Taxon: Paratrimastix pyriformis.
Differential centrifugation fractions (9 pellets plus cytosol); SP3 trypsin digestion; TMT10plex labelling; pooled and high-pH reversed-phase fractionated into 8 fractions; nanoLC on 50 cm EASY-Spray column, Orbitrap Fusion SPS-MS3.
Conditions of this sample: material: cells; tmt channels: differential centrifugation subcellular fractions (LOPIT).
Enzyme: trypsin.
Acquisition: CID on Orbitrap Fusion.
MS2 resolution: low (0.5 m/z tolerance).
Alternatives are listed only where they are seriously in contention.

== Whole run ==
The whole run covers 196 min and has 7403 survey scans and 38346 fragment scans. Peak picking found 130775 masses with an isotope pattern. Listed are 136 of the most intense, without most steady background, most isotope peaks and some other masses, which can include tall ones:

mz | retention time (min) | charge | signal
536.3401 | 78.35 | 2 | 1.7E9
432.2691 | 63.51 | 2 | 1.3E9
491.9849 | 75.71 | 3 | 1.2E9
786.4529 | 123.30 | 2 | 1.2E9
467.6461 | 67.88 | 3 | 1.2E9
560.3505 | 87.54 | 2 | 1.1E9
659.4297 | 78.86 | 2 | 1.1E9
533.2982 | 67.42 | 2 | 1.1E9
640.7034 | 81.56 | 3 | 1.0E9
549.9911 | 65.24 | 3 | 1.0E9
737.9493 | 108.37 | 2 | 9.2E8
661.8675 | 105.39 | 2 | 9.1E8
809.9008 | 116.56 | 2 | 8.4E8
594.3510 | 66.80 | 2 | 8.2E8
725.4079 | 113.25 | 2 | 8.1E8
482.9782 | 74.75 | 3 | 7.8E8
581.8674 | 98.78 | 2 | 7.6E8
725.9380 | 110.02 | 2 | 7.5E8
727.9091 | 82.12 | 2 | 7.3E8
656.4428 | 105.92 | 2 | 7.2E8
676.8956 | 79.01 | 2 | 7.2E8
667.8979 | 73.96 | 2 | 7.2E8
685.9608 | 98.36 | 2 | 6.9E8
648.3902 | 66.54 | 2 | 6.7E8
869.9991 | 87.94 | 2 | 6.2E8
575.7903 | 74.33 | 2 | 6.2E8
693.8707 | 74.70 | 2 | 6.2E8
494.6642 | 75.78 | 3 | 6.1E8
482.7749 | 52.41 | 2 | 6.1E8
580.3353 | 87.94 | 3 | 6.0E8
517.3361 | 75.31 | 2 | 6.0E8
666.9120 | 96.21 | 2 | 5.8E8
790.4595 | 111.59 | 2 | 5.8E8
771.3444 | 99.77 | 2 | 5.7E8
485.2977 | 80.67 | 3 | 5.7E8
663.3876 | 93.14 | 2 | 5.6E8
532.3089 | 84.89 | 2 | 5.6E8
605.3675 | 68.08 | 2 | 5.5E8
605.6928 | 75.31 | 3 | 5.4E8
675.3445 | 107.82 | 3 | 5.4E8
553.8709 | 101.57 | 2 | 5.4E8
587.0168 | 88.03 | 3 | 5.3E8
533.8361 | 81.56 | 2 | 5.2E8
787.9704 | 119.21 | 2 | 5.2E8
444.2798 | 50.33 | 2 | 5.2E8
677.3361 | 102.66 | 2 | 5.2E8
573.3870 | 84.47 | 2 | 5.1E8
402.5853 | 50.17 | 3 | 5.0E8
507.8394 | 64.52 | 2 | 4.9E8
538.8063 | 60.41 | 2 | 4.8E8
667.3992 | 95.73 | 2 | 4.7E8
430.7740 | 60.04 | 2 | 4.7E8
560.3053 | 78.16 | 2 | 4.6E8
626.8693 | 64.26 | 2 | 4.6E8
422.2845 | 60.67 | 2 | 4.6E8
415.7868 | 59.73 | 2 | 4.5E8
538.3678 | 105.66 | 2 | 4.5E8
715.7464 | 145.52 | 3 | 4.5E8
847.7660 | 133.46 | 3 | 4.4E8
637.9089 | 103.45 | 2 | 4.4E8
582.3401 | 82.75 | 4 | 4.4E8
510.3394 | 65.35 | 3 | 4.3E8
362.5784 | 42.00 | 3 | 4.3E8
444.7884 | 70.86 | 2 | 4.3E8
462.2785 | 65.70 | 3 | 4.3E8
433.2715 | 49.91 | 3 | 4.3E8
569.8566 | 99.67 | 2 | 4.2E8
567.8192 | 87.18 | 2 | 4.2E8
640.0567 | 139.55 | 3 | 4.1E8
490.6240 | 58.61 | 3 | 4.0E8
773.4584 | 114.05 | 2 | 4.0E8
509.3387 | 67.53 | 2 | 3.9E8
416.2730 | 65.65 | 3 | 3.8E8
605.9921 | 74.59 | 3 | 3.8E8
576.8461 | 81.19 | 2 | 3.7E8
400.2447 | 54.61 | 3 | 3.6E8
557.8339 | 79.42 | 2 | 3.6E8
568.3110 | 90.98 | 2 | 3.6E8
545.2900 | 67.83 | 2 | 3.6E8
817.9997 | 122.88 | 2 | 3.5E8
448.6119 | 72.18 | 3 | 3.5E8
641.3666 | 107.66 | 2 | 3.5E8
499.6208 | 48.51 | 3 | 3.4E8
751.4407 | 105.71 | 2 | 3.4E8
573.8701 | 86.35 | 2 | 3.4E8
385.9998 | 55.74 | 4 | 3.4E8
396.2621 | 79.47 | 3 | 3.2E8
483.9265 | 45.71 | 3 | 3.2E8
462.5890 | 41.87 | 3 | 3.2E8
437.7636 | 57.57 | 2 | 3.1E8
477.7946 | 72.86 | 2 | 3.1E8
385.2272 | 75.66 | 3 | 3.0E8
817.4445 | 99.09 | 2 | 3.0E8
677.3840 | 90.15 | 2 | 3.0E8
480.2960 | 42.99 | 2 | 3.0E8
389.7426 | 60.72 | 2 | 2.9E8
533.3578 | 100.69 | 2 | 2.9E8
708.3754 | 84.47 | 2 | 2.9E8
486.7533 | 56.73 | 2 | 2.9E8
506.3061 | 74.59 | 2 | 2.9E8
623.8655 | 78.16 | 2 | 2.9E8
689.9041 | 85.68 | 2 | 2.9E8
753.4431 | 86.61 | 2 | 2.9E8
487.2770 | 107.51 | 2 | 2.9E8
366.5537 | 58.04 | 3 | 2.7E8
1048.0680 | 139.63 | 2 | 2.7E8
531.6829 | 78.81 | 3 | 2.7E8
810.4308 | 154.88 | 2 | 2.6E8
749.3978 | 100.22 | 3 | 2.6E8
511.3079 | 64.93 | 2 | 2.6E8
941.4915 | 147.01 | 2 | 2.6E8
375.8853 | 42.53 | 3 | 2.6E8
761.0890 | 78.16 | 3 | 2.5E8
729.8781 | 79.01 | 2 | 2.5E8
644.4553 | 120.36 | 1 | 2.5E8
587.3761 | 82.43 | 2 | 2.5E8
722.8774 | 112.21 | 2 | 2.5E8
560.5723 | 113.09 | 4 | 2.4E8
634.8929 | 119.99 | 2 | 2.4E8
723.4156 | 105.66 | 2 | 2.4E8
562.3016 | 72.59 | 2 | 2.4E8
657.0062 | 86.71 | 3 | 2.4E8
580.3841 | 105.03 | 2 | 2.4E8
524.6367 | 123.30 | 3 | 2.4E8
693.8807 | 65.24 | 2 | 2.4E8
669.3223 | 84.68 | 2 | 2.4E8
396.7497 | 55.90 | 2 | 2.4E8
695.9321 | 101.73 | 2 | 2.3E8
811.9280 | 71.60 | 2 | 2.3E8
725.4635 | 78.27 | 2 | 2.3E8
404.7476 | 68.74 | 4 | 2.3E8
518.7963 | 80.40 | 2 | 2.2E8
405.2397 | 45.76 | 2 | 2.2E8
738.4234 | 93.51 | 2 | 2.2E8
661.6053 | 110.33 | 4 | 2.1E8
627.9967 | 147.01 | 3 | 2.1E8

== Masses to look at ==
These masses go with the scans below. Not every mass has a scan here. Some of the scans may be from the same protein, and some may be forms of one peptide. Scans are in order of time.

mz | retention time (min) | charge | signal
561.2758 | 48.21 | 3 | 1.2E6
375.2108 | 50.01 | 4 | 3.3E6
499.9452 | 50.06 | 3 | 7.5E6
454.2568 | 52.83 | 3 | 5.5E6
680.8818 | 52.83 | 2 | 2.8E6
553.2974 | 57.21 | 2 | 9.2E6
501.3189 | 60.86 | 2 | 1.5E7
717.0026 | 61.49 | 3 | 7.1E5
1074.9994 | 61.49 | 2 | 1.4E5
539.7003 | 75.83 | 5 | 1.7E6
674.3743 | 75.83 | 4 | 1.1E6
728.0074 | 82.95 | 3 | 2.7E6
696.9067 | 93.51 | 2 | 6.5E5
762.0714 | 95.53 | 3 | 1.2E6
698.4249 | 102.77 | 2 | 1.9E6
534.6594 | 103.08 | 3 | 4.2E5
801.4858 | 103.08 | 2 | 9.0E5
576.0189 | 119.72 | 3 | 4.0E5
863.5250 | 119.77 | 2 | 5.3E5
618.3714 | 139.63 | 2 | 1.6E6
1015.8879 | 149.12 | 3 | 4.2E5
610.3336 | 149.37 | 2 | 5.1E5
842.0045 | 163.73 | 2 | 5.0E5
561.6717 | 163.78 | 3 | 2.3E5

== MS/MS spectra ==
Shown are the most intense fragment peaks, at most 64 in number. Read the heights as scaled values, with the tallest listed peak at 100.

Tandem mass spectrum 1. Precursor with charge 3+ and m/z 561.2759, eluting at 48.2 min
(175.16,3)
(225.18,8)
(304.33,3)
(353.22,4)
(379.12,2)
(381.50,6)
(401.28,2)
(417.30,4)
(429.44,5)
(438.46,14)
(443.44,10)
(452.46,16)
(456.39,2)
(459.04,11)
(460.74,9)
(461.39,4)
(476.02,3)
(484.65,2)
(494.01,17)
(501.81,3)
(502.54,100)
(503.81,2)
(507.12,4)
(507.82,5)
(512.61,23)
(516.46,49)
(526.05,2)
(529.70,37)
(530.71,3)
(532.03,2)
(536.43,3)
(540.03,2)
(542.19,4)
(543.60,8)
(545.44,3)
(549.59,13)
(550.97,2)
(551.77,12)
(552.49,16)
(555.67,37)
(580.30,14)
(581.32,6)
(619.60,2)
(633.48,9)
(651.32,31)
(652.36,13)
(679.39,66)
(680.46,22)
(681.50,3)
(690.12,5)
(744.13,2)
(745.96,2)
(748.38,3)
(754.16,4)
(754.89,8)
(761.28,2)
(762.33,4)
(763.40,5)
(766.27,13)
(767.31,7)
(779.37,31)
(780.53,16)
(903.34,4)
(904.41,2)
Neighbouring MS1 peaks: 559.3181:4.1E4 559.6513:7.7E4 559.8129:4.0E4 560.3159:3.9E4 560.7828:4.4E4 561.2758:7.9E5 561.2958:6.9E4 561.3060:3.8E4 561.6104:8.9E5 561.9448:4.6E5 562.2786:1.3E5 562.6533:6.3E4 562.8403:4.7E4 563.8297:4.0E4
Marked peaks:
* 502.54 = y8^2+
* 679.39 = b4
* 516.46 = b7^2+
* 779.37 = y6
* 651.32 = y5
* 680.46 = b4 M+1
* 780.53 = y6 M+1
* 452.46 = b6^2+
* 580.30 = y4
* 766.27 = b5
* 652.36 = y5 M+1
* 551.77 = b8^2+
* 459.04 = y7^2+
* 633.48 = b9^2+
* 767.31 = b5 M+1
* 581.32 = y4 M+1
* 417.30 = y3
* 762.33 = y6-17
* 903.34 = b6
* 175.16 = y1
* 748.38 = b5-18
* 904.41 = b6 M+1
* 401.28 = b2
Sequence: [TMT6plex]-GNYDSHQAYIER
Match confidence: 99%
Source protein: Plant auxin-responsive GH3 (PAPYR_1798, A0ABQ8UVT7)

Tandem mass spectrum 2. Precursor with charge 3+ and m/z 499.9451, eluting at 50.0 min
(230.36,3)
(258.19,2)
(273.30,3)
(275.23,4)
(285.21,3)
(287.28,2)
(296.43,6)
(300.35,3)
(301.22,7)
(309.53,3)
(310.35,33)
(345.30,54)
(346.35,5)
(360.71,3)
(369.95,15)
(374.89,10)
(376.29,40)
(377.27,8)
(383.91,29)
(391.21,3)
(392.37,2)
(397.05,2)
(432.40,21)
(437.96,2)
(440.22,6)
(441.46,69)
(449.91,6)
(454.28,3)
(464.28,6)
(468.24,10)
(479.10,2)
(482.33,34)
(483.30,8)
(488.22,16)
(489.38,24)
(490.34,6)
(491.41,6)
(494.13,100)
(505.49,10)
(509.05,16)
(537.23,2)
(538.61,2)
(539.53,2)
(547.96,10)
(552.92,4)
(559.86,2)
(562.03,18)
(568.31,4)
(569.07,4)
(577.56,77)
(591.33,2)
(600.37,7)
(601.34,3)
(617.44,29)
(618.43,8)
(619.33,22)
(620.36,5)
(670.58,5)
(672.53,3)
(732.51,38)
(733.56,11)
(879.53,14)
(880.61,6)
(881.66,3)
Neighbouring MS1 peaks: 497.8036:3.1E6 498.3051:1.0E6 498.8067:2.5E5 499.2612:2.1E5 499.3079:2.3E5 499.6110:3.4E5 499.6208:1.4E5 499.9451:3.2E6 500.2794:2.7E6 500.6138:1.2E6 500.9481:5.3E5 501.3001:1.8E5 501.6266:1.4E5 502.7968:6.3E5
Marked peaks:
* 494.13 = p-18^3+
* 577.56 = y7^2+
* 441.46 = b5^2+
* 345.30 = b1
* 376.29 = y1
* 732.51 = y4
* 482.33 = b2
* 310.35 = b3^2+
* 617.44 = y3
* 383.91 = b4^2+
* 489.38 = y2
* 619.33 = b3
* 432.40 = b5-18^2+
* 562.03 = b7^2+
* 509.05 = y6^2+
* 879.53 = y5
* 733.56 = y4 M+1
* 505.49 = b6^2+
* 374.89 = b4-18^2+ or b7^3+
* 618.43 = y3 M+1
* 377.27 = y1 M+1
* 483.30 = b2 M+1
* 600.37 = y3-17
* 880.61 = y5 M+1
* 490.34 = y2 M+1
* 464.28 = b2-18
* 620.36 = b3 M+1
* 454.28 = a2
* 591.33 = a3
Sequence: [TMT6plex]-DHHFDQIK[TMT6plex]
Match confidence: 99%
Source protein: Plant auxin-responsive GH3 (PAPYR_1798, A0ABQ8UVT7)

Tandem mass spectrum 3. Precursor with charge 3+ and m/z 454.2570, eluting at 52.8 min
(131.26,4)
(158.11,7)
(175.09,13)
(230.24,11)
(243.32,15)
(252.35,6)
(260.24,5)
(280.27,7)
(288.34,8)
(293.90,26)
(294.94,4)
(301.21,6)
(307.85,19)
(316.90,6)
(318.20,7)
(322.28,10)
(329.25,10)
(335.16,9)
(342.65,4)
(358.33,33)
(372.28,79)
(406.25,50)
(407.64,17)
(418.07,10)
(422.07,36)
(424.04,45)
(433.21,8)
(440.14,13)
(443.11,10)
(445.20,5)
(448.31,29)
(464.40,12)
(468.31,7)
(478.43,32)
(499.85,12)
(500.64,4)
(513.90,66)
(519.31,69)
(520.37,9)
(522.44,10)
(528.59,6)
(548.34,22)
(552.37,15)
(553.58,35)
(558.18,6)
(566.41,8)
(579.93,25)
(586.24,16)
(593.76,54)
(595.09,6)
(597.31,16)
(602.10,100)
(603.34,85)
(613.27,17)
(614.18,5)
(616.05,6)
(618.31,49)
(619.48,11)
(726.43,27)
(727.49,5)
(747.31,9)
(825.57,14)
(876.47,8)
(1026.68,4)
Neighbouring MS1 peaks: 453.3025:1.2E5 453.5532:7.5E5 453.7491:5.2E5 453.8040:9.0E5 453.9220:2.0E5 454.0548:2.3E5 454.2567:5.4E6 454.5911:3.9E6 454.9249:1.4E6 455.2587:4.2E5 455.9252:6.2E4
Marked peaks:
* 372.28 = b4^2+
* 519.31 = y4
* 513.90 = b7^2+
* 593.76 = b8^2+
* 406.25 = y3
* 618.31 = y5
* 422.07 = b5^2+
* 478.43 = b6^2+
* 448.31 = p-18^3+
* 307.85 = b3^2+
* 597.31 = b3-17
* 243.32 = b2^2+
* 175.09 = y1
* 619.48 = y5 M+1
* 329.25 = b1
* 747.31 = y6
* 520.37 = y4 M+1
* 335.16 = y2
* 876.47 = y7
* 318.20 = y2-17
* 158.11 = y1-17
* 468.31 = b2-17
* 260.24 = y4^2+
* 1026.68 = b7
Sequence: [TMT6plex]-VREEVLAC[Carbamidomethyl]R
Match confidence: 99%
Source protein: Plant auxin-responsive GH3 (PAPYR_1798, A0ABQ8UVT7)

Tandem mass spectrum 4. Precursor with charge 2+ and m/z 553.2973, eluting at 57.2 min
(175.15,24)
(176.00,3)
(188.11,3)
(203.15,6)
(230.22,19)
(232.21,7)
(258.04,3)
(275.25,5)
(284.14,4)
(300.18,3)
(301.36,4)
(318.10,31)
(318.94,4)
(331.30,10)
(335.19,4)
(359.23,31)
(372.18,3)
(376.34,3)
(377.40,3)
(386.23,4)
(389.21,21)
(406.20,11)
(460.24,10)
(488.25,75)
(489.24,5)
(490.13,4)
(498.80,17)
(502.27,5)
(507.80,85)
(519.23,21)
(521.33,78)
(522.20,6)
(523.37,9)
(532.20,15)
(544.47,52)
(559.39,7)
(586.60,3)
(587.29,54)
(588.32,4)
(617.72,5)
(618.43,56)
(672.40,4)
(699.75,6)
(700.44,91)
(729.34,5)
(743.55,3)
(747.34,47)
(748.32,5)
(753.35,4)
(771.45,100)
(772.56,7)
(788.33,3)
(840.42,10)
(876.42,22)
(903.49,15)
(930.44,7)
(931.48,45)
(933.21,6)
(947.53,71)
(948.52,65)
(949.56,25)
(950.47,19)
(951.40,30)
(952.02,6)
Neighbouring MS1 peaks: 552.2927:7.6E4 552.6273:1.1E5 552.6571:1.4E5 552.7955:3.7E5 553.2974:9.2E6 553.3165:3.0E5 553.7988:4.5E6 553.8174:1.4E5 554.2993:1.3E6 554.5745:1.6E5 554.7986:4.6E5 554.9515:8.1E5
Against scan 3, this peptide measures about 255.17 Da lighter. The peaks in common include that scan's y1, y2, y3, y4, y5 and y6. Shifted by that mass: that scan's b7 to 771.45 (b5 here).
Marked peaks:
* 771.45 = b5
* 700.44 = b4
* 488.25 = b2
* 618.43 = y5
* 587.29 = b3
* 544.47 = p-18^2+
* 747.34 = y6
* 931.48 = b6
* 359.23 = b1
* 318.10 = y2-17
* 175.15 = y1
* 389.21 = y3-17
* 519.23 = y4
* 903.49 = a6
* 406.20 = y3
* 460.24 = a2
* 331.30 = a1
* 559.39 = a3
* 772.56 = b5 M+1
* 748.32 = y6 M+1
* 502.27 = y4-17
* 489.24 = b2 M+1
* 729.34 = y6-18
* 588.32 = b3 M+1
* 335.19 = y2
* 753.35 = b5-18
* 672.40 = a4
Sequence: [TMT6plex]-EEVLAC[Carbamidomethyl]R
Match confidence: 99%
Source protein: Plant auxin-responsive GH3 (PAPYR_1798, A0ABQ8UVT7)

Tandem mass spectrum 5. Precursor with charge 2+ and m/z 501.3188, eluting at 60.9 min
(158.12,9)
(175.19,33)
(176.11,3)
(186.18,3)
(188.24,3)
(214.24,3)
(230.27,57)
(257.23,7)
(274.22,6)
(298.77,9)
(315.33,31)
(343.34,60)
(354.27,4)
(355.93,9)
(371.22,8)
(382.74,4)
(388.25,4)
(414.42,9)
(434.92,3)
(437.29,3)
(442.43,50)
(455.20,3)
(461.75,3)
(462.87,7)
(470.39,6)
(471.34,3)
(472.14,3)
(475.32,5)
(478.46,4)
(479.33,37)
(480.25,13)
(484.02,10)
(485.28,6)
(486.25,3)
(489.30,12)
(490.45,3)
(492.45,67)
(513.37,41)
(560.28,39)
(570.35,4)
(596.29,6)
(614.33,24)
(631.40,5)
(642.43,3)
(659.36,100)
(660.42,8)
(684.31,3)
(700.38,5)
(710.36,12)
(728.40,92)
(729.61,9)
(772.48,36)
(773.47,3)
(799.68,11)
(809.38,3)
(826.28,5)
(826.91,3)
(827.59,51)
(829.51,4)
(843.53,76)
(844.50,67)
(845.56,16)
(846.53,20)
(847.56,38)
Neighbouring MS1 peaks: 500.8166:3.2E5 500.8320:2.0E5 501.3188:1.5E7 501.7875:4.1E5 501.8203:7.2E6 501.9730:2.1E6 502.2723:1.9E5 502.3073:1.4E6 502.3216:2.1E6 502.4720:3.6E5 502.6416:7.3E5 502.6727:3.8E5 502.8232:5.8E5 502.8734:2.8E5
Marked peaks:
* 659.36 = y6
* 728.40 = b5
* 492.45 = p-18^2+
* 343.34 = b1
* 827.59 = b6
* 442.43 = b2
* 513.37 = b3
* 560.28 = y5
* 175.19 = y1
* 315.33 = a1
* 614.33 = b4
* 489.30 = y4
* 710.36 = b5-18
* 414.42 = a2
* 158.12 = y1-17
* 660.42 = y6 M+1
* 371.22 = y3-17
* 257.23 = y2-17
* 485.28 = a3
* 274.22 = y2
* 596.29 = b4-18
* 388.25 = y3
* 809.38 = b6-18
* 642.43 = y6-17
* 490.45 = y4 M+1
Sequence: [TMT6plex]-LVATNVR
Match confidence: 99%
Source protein: Mercury methyltransferase HgcAB (PAPYR_7512, A0ABQ8UI74)

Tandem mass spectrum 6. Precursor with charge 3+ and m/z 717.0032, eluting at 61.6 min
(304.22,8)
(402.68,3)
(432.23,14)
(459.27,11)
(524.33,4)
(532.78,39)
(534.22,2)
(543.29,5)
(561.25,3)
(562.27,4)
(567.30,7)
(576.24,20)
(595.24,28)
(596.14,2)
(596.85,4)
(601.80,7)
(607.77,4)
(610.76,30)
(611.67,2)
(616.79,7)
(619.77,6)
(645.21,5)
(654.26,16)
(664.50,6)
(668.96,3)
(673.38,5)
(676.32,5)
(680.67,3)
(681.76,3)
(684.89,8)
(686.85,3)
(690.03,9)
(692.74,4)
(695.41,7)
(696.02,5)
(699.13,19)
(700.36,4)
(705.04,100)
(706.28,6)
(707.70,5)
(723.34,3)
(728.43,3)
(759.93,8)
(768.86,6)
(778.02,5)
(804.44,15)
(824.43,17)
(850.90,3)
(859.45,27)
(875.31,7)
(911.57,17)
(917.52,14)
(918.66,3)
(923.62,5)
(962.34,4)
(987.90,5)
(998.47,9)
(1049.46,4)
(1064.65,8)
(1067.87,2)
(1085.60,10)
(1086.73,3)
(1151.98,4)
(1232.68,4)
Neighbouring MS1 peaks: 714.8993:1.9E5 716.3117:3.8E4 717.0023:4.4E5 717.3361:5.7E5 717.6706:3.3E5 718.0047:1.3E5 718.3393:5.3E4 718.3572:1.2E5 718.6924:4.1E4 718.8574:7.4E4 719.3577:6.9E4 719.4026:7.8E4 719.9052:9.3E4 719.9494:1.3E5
Marked peaks:
* 705.04 = b11-18^2+
* 532.78 = b7^2+
* 610.76 = b9-18^2+
* 595.24 = y4
* 859.45 = y14^2+ or b13^2+
* 576.24 = b8^2+
* 911.57 = y7
* 824.43 = y6
* 654.26 = b10-18^2+
* 804.44 = b5
* 917.52 = b6
* 432.23 = y3
* 459.27 = b6^2+
* 1085.60 = y9
* 998.47 = y8
* 1064.65 = b7
* 304.22 = y2
* 616.79 = y10^2+
* 923.62 = b14^2+
* 778.02 = b12^2+
* 676.32 = b4
* 673.38 = y11^2+
* 1232.68 = y10
* 561.25 = b3
* 723.34 = y5
* 918.66 = b6 M+1
* 1086.73 = y9 M+1
* 596.14 = y4 M+1
Sequence: [TMT6plex]-TTEDQLM[Oxidation]SSSTQYQER
Match confidence: 99%
Source protein: Plant auxin-responsive GH3 (PAPYR_1798, A0ABQ8UVT7)

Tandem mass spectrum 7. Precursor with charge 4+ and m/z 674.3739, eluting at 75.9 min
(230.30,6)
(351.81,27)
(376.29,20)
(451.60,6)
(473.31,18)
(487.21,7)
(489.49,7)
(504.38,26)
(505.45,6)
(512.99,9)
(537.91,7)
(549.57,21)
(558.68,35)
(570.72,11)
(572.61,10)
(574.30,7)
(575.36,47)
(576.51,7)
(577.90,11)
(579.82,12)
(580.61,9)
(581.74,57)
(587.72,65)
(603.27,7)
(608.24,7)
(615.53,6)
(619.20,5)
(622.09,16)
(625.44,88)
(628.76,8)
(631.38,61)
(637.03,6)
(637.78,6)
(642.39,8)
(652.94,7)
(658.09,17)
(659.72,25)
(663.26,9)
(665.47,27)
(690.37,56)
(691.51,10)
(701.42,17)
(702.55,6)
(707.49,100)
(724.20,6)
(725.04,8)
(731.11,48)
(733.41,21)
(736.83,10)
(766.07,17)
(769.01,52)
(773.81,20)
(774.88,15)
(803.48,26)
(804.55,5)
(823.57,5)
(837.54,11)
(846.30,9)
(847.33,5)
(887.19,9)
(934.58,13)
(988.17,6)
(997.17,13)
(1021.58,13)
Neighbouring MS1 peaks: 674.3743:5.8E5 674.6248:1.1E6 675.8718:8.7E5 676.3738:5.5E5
Marked peaks:
* 707.49 = b14^3+
* 587.72 = b11^3+
* 631.38 = b12^3+
* 690.37 = y4
* 769.01 = b9^2+
* 731.11 = b15^3+
* 575.36 = y3
* 558.68 = b10^3+
* 351.81 = b2^2+
* 803.48 = y5
* 504.38 = y2
* 733.41 = b8^2+
* 376.29 = y1
* 997.17 = y15^2+
* 934.58 = y6
* 1021.58 = y7
* 579.82 = y8^2+
* 837.54 = b10^2+
* 691.51 = y4 M+1
* 512.99 = b9^3+
* 487.21 = y2-17
* 576.51 = y3 M+1
* 988.17 = y15-18^2+
* 615.53 = y9^2+
* 505.45 = y2 M+1
* 804.55 = y5 M+1
Sequence: [TMT6plex]-K[TMT6plex]DWQQAHLAHSMIDAQK[TMT6plex]
Match confidence: 99%
Source protein: Plant auxin-responsive GH3 (PAPYR_1798, A0ABQ8UVT7)

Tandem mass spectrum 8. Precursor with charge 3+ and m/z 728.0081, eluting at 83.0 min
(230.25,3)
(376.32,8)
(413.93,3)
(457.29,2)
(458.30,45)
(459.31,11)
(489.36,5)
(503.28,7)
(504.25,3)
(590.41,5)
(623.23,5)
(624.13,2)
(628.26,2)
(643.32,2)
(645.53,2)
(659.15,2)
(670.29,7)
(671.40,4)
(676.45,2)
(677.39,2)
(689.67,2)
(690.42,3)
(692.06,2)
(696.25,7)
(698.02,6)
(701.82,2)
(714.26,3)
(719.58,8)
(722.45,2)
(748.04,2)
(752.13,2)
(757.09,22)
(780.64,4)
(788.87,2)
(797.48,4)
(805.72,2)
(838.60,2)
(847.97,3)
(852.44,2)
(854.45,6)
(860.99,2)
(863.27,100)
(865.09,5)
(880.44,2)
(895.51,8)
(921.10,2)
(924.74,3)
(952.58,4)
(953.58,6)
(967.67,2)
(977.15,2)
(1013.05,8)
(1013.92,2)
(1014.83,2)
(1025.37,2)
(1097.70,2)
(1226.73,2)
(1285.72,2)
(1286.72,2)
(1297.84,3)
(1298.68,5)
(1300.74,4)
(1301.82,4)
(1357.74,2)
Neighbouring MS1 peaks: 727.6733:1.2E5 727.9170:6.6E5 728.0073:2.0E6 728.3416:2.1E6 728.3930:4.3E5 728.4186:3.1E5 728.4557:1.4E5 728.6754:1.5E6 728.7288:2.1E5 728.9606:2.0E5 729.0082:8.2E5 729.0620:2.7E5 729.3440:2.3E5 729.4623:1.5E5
Marked peaks:
* 863.27 = y14^2+
* 458.30 = b2
* 757.09 = y12^2+
* 459.31 = b2 M+1
* 376.32 = y6^2+
* 670.29 = b4
* 623.23 = y5
* 780.64 = b11^2+
* 671.40 = b4 M+1
* 924.74 = b14^2+
* 413.93 = b5^2+
* 752.13 = y6
* 1025.37 = y8
* 624.13 = y5 M+1
Sequence: [TMT6plex]-LDPDRAPYC[Carbamidomethyl]IEC[Carbamidomethyl]GAC[Carbamidomethyl]R
Match confidence: 99%
Source protein: Mercury methyltransferase HgcAB (PAPYR_7512, A0ABQ8UI74)

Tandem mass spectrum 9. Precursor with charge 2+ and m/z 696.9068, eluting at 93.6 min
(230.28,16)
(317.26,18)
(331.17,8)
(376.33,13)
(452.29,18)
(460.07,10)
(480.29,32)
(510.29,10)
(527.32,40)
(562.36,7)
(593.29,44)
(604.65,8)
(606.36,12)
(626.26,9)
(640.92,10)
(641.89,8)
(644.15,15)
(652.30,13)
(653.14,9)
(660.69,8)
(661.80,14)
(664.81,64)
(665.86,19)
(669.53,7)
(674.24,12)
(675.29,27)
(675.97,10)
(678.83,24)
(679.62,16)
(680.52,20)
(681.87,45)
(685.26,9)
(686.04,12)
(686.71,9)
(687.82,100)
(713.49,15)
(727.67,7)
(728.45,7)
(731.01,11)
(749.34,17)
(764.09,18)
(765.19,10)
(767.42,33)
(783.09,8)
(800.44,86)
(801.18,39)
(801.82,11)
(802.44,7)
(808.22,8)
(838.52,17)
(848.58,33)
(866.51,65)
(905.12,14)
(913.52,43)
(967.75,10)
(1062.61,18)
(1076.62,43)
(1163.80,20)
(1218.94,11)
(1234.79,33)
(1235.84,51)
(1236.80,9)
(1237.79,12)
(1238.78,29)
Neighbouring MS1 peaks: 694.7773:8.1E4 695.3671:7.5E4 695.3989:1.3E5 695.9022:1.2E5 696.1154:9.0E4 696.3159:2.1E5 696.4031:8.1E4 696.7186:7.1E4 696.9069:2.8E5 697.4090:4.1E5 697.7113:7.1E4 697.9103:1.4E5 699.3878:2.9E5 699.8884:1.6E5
Marked peaks:
* 687.82 = p-18^2+
* 800.44 = y8
* 866.51 = b6
* 593.29 = b3
* 1076.62 = y10
* 913.52 = y9
* 527.32 = y5
* 767.42 = b5
* 480.29 = b2
* 680.52 = b4
* 452.29 = a2
* 1062.61 = b8
* 317.26 = b1
* 749.34 = b5-18
* 838.52 = a6
* 713.49 = y7
* 652.30 = a4
* 510.29 = y5-17
* 626.26 = y6
* 331.17 = y3
Sequence: [TMT6plex]-SYISSVPVVGR
Match confidence: 99%
Source protein: Plant auxin-responsive GH3 (PAPYR_1798, A0ABQ8UVT7)

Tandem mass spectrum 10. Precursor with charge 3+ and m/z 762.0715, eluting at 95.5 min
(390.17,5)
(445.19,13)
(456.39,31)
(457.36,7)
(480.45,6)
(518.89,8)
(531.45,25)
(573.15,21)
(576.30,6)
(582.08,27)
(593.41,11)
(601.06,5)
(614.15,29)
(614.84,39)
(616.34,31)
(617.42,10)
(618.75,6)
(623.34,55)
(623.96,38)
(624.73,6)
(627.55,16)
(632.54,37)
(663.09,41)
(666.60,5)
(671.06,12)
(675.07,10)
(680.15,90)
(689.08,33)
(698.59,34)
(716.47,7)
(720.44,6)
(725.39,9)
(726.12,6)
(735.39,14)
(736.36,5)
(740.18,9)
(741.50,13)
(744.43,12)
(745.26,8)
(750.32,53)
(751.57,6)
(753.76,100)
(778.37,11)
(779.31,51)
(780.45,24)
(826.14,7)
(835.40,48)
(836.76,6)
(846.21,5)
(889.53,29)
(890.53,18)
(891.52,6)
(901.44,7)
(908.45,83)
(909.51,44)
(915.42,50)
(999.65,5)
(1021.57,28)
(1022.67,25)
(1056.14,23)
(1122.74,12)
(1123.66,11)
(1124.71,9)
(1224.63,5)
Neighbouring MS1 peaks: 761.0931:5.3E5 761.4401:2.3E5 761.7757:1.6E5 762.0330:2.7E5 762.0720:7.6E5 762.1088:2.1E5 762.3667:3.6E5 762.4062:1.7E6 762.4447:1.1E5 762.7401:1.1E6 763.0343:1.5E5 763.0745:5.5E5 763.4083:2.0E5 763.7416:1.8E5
Marked peaks:
* 753.76 = b12^2+ or y13^2+
* 908.45 = y7
* 779.31 = y6
* 915.42 = b14^2+
* 835.40 = b6 or b13^2+
* 909.51 = y7 M+1
* 632.54 = b10^2+
* 689.08 = b11^2+
* 616.34 = y5
* 456.39 = y4
* 1021.57 = y8
* 582.08 = b9^2+
* 531.45 = b8^2+
* 780.45 = y6 M+1
* 1122.74 = y9
* 744.43 = b12-18^2+
* 593.41 = b3
* 1123.66 = y9 M+1
* 778.37 = b5
* 617.42 = y5 M+1
* 725.39 = y12^2+
* 457.36 = y4 M+1
* 716.47 = y12-18^2+
* 826.14 = b13-18^2+
* 480.45 = b2
Sequence: [TMT6plex]-HLLGQGPETTIEYC[Carbamidomethyl]PAIR
Match confidence: 99%
Source protein: Uncharacterized protein (PAPYR_4673, A0ABQ8UJH8)

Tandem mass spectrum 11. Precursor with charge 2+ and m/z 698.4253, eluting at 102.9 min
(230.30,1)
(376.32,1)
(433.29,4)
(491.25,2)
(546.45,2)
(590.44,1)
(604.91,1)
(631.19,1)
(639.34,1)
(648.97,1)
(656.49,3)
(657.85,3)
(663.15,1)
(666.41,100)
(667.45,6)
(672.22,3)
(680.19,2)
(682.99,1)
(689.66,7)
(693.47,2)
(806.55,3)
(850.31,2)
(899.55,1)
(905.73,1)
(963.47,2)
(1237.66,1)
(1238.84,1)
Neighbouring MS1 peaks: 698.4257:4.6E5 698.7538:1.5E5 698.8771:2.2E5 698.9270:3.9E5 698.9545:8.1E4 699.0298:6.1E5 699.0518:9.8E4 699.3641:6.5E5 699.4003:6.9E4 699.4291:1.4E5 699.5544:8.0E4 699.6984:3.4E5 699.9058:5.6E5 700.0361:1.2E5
Marked peaks:
* 689.66 = p-18^2+
* 433.29 = y2
* 806.55 = y5
* 850.31 = b5
* 491.25 = b2
* 376.32 = y1
Sequence: [TMT6plex]-NM[Oxidation]VLFIGK[TMT6plex]
Match confidence: 90%
Source protein: Plant auxin-responsive GH3 (PAPYR_1798, A0ABQ8UVT7)

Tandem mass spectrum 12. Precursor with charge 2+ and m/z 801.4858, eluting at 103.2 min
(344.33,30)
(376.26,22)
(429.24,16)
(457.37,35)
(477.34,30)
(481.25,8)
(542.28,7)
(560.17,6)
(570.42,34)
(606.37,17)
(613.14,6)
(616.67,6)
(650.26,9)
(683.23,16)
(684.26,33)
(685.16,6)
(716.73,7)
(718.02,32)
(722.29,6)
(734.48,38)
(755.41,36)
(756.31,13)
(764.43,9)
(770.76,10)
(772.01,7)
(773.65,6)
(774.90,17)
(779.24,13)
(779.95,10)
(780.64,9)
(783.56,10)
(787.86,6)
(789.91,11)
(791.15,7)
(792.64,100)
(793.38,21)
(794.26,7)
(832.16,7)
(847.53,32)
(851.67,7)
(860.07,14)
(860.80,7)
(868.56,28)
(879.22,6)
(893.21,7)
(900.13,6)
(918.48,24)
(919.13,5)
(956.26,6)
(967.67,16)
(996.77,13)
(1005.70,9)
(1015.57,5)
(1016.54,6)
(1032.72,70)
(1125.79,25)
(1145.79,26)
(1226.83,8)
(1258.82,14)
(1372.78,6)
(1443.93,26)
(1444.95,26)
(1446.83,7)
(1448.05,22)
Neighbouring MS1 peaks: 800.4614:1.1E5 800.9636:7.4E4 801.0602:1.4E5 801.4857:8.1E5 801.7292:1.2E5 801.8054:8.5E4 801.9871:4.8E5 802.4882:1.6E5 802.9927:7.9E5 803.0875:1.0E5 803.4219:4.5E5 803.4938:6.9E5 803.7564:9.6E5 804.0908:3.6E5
Marked peaks:
* 792.64 = p-18^2+
* 1032.72 = y7
* 734.48 = y4
* 755.41 = b5
* 457.37 = b2
* 570.42 = b3
* 684.26 = b4
* 847.53 = y5
* 477.34 = y2
* 344.33 = b1
* 868.56 = b6
* 1145.79 = y8
* 1125.79 = b8
* 918.48 = y6
* 376.26 = y1
* 606.37 = y3
* 429.24 = a2
* 1258.82 = y9
* 996.77 = b7
* 756.31 = b5 M+1
* 1226.83 = b9
* 542.28 = a3
* 851.67 = b6-17
* 685.16 = b4 M+1
* 1015.57 = y7-17
Sequence: [TMT6plex]-NLINAIQETK[TMT6plex]
Match confidence: 99%
Source protein: Mercury methyltransferase HgcAB (PAPYR_7512, A0ABQ8UI74)

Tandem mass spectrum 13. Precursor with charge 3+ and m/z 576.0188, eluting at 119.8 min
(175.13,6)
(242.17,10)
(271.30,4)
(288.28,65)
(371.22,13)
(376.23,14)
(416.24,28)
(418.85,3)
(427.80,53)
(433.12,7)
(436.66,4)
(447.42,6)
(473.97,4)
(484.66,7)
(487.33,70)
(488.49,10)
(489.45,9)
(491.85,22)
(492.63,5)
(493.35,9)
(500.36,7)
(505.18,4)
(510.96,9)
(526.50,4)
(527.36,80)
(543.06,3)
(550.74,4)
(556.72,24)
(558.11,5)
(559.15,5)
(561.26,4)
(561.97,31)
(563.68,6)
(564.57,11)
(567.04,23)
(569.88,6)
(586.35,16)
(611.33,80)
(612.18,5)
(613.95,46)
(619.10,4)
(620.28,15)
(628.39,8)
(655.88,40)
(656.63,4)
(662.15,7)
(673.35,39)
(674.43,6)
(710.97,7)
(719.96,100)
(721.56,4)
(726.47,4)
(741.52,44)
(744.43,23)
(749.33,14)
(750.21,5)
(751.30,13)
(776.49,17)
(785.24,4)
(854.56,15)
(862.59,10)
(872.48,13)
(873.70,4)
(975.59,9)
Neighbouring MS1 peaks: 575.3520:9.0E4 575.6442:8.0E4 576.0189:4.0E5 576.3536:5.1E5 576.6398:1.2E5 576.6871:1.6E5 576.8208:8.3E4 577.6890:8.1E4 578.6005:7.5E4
Marked peaks:
* 719.96 = b12^2+
* 611.33 = b10-18^2+
* 527.36 = b8^2+
* 487.33 = y4
* 288.28 = y2
* 427.80 = b6^2+ or y8-18^2+
* 741.52 = b5
* 655.88 = b11^2+
* 673.35 = y6
* 561.97 = b9-18^2+
* 416.24 = y3
* 744.43 = y7
* 491.85 = b7^2+
* 776.49 = b13^2+
* 586.35 = y5
* 620.28 = b10^2+
* 854.56 = b6
* 371.22 = b5^2+
* 872.48 = y8
* 488.49 = y4 M+1
* 493.35 = y9^2+
* 628.39 = b4
* 710.97 = b12-18^2+
* 674.43 = y6 M+1
* 175.13 = y1
* 726.47 = y7-18
* 436.66 = y8^2+
Sequence: [TMT6plex]-STPLILQASVAQLR
Match confidence: 99%
Source protein: Uncharacterized protein (PAPYR_4673, A0ABQ8UJH8)

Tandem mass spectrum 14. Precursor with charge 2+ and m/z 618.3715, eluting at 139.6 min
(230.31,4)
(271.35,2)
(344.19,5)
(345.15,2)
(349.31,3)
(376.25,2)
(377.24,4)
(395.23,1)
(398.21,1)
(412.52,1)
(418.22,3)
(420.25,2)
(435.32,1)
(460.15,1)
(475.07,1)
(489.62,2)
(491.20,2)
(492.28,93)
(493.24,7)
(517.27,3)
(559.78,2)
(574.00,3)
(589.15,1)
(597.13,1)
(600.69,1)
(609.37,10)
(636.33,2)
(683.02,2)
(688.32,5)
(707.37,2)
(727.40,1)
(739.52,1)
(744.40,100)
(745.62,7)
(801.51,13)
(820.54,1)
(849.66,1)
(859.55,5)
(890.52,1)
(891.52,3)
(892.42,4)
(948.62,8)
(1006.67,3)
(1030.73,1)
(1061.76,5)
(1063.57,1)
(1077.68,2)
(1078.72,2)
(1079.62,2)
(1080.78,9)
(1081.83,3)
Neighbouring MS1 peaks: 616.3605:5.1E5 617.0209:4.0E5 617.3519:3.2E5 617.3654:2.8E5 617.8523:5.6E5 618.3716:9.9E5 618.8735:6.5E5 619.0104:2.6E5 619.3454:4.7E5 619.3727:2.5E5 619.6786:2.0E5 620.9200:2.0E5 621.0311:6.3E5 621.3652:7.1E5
Marked peaks:
* 744.40 = y6
* 492.28 = b2
* 801.51 = b5
* 609.37 = p-18^2+
* 948.62 = b6
* 493.24 = b2 M+1
* 1061.76 = b7
* 859.55 = y7
* 688.32 = b4
* 377.24 = b1
* 349.31 = a1
* 418.22 = y3-17
* 435.32 = y3
Sequence: [TMT6plex]-FDPVLFLR
Match confidence: 99%
Source protein: Exocyst complex component (PAPYR_4236, A0ABQ8UMZ1)

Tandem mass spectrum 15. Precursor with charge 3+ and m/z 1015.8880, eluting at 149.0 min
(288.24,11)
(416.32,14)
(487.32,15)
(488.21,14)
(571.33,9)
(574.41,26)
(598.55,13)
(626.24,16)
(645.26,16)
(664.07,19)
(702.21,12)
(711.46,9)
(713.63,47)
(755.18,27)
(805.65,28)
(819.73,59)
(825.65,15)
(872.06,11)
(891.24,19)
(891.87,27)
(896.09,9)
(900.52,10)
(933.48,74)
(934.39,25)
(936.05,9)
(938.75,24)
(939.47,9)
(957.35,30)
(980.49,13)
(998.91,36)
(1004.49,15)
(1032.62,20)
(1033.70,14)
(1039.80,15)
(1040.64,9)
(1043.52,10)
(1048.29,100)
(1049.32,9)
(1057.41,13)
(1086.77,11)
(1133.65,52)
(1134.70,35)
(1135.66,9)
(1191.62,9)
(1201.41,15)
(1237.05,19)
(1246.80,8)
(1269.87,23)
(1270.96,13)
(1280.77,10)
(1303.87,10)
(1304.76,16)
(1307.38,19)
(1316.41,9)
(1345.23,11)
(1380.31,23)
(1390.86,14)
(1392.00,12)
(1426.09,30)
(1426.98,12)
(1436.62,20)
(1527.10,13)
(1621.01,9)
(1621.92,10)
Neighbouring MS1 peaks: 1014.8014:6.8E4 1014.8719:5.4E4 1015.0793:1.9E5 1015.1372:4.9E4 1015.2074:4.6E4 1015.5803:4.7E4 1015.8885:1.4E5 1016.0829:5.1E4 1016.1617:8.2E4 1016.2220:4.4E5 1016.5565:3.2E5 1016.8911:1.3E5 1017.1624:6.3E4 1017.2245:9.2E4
Marked peaks:
* 1048.29 = b19-18^2+
* 933.48 = y9
* 819.73 = b14-18^2+
* 1133.65 = y11
* 713.63 = b12^2+
* 998.91 = b18-18^2+
* 1134.70 = y11 M+1
* 1426.09 = b12
* 957.35 = b17^2+
* 574.41 = y6
* 934.39 = y9 M+1
* 938.75 = b7
* 1269.87 = b10
* 1032.62 = y10
* 1436.62 = b27^2+
* 1237.05 = b22^2+
* 487.32 = y5
* 1201.41 = b21^2+
* 1039.80 = b8
* 1004.49 = y20^2+
* 825.65 = b6
* 1390.86 = y14
* 416.32 = y4
* 1033.70 = y10 M+1
* 1057.41 = b19^2+
* 598.55 = b4
* 1527.10 = b13
* 1270.96 = b10 M+1
* 1426.98 = b12 M+1
* 1392.00 = y14 M+1
* 872.06 = b15^2+
* 288.24 = y2
* 1303.87 = y13
* 1621.92 = y16 M+1
* 900.52 = b16^2+
* 1040.64 = b8 M+1
* 711.46 = b5
* 1621.01 = y16
* 1246.80 = y12
Sequence: [TMT6plex]-GLVVLNLTTEGVTESGITVQC[Carbamidomethyl]ASAGALR
Match confidence: 99%
Source protein: Plant auxin-responsive GH3 (PAPYR_1798, A0ABQ8UVT7)

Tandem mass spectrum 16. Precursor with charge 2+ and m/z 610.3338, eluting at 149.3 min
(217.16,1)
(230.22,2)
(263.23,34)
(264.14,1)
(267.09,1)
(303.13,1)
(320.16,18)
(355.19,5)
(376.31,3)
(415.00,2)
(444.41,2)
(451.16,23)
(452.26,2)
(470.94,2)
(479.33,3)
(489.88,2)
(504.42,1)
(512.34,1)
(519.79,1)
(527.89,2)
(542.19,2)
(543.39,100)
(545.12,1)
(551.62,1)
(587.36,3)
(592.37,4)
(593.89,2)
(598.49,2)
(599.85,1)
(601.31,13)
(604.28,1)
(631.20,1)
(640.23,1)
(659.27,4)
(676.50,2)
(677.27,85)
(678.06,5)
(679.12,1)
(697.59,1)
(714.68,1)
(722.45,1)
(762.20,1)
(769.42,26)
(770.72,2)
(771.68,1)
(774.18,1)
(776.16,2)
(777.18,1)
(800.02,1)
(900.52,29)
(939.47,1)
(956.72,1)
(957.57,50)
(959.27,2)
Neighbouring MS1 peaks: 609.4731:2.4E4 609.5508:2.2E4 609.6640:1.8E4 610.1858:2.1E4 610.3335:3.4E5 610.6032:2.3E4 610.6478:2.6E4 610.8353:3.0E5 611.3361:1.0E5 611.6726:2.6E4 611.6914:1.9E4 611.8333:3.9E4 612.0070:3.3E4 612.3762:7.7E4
Marked peaks:
* 543.39 = b3
* 677.27 = y6
* 957.57 = b7
* 263.23 = y2
* 900.52 = b6
* 769.42 = b5
* 451.16 = y4
* 320.16 = y3
* 601.31 = p-18^2+
* 659.27 = y6-18
* 452.26 = y4 M+1
Sequence: [TMT6plex]-TLVPEMGPF
Match confidence: 99%
Source protein: Uncharacterized protein (PAPYR_4673, A0ABQ8UJH8)

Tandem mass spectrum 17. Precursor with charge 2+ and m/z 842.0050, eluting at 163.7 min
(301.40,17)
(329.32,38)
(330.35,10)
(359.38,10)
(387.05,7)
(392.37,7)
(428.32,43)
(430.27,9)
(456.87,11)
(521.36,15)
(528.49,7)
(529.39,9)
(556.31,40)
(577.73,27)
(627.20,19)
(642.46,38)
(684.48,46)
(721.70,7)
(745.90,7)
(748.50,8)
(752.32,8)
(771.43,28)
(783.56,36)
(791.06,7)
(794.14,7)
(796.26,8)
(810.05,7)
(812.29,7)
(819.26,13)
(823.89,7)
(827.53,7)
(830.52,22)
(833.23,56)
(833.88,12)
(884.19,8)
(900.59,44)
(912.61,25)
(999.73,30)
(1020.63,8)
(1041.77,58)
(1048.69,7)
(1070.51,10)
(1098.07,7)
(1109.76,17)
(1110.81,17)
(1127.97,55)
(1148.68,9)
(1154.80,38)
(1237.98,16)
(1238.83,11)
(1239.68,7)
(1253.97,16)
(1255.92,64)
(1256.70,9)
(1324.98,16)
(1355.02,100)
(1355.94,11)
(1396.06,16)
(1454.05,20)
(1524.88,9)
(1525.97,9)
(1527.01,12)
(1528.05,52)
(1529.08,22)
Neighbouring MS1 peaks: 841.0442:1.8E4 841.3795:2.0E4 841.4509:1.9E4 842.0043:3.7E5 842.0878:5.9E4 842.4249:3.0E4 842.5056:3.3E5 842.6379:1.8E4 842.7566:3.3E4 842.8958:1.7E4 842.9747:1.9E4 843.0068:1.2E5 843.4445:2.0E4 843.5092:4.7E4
Marked peaks:
* 1355.02 = y12
* 1255.92 = y11
* 1041.77 = b7
* 833.23 = p-18^2+
* 1127.97 = y10
* 684.48 = b4
* 900.59 = y8
* 428.32 = b2
* 556.31 = b3
* 642.46 = y6
* 1154.80 = b8
* 329.32 = b1
* 783.56 = b5
* 999.73 = y9
* 771.43 = y7
* 912.61 = b6
* 301.40 = a1
* 1109.76 = y10-18
* 1253.97 = b9
* 1396.06 = b11
* 1324.98 = b10
* 833.88 = p-17^2+
* 1355.94 = y12 M+1
* 359.38 = y3
* 430.27 = y4
* 529.39 = y5
* 528.49 = a3
Sequence: [TMT6plex]-VVQQVEEIVAALR
Match confidence: 99%
Source protein: Exocyst complex component (PAPYR_4236, A0ABQ8UMZ1)

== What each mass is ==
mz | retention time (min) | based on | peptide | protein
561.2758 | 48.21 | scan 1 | [TMT6plex]-GNYDSHQAYIER | Plant auxin-responsive GH3 (A0ABQ8UVT7)
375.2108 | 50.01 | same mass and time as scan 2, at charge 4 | [TMT6plex]-DHHFDQIK[TMT6plex] | Plant auxin-responsive GH3 (A0ABQ8UVT7)
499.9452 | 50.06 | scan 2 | [TMT6plex]-DHHFDQIK[TMT6plex] | Plant auxin-responsive GH3 (A0ABQ8UVT7)
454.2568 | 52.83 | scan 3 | [TMT6plex]-VREEVLAC[Carbamidomethyl]R | Plant auxin-responsive GH3 (A0ABQ8UVT7)
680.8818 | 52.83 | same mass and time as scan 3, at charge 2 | [TMT6plex]-VREEVLAC[Carbamidomethyl]R | Plant auxin-responsive GH3 (A0ABQ8UVT7)
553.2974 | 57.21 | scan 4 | [TMT6plex]-EEVLAC[Carbamidomethyl]R | Plant auxin-responsive GH3 (A0ABQ8UVT7)
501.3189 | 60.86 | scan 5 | [TMT6plex]-LVATNVR | Mercury methyltransferase HgcAB (A0ABQ8UI74)
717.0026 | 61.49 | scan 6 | [TMT6plex]-TTEDQLM[Oxidation]SSSTQYQER | Plant auxin-responsive GH3 (A0ABQ8UVT7)
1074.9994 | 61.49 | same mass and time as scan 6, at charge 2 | [TMT6plex]-TTEDQLM[Oxidation]SSSTQYQER | Plant auxin-responsive GH3 (A0ABQ8UVT7)
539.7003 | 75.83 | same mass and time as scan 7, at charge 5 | [TMT6plex]-K[TMT6plex]DWQQAHLAHSMIDAQK[TMT6plex] | Plant auxin-responsive GH3 (A0ABQ8UVT7)
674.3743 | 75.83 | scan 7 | [TMT6plex]-K[TMT6plex]DWQQAHLAHSMIDAQK[TMT6plex] | Plant auxin-responsive GH3 (A0ABQ8UVT7)
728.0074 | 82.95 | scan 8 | [TMT6plex]-LDPDRAPYC[Carbamidomethyl]IEC[Carbamidomethyl]GAC[Carbamidomethyl]R | Mercury methyltransferase HgcAB (A0ABQ8UI74)
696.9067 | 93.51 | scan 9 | [TMT6plex]-SYISSVPVVGR | Plant auxin-responsive GH3 (A0ABQ8UVT7)
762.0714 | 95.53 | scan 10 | [TMT6plex]-HLLGQGPETTIEYC[Carbamidomethyl]PAIR | Uncharacterized protein (A0ABQ8UJH8)
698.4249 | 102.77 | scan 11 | [TMT6plex]-NM[Oxidation]VLFIGK[TMT6plex] | Plant auxin-responsive GH3 (A0ABQ8UVT7)
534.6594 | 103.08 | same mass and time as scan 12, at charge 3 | [TMT6plex]-NLINAIQETK[TMT6plex] | Mercury methyltransferase HgcAB (A0ABQ8UI74)
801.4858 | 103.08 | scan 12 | [TMT6plex]-NLINAIQETK[TMT6plex] | Mercury methyltransferase HgcAB (A0ABQ8UI74)
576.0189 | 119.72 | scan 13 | [TMT6plex]-STPLILQASVAQLR | Uncharacterized protein (A0ABQ8UJH8)
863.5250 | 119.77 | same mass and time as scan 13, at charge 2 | [TMT6plex]-STPLILQASVAQLR | Uncharacterized protein (A0ABQ8UJH8)
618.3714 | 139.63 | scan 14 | [TMT6plex]-FDPVLFLR | Exocyst complex component (A0ABQ8UMZ1)
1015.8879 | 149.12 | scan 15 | [TMT6plex]-GLVVLNLTTEGVTESGITVQC[Carbamidomethyl]ASAGALR | Plant auxin-responsive GH3 (A0ABQ8UVT7)
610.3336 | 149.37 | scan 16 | [TMT6plex]-TLVPEMGPF | Uncharacterized protein (A0ABQ8UJH8)
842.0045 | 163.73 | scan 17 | [TMT6plex]-VVQQVEEIVAALR | Exocyst complex component (A0ABQ8UMZ1)
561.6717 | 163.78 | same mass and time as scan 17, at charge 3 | [TMT6plex]-VVQQVEEIVAALR | Exocyst complex component (A0ABQ8UMZ1)

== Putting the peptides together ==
- Scans 1, 2, 3, 4, 6, 7, 9, 11 and 15: 9 peptides of Plant auxin-responsive GH3 (PAPYR_1798, A0ABQ8UVT7). These scans cover residues 8-18, 66-73, 85-96, 164-191, 446-469, 542-550 and 584-600 of its 621 residues.
- Scans 5, 8 and 12: 3 peptides of Mercury methyltransferase HgcAB (PAPYR_7512, A0ABQ8UI74). These scans cover residues 111-120, 339-345 and 382-397 of its 432 residues.
- Scans 10, 13 and 16: 3 peptides of Uncharacterized protein (PAPYR_4673, A0ABQ8UJH8). These scans cover residues 121-134, 558-566 and 770-787 of its 788 residues.
- Scans 14 and 17: 2 peptides of Exocyst complex component (PAPYR_4236, A0ABQ8UMZ1). These scans cover residues 84-91 and 239-251 of its 286 residues.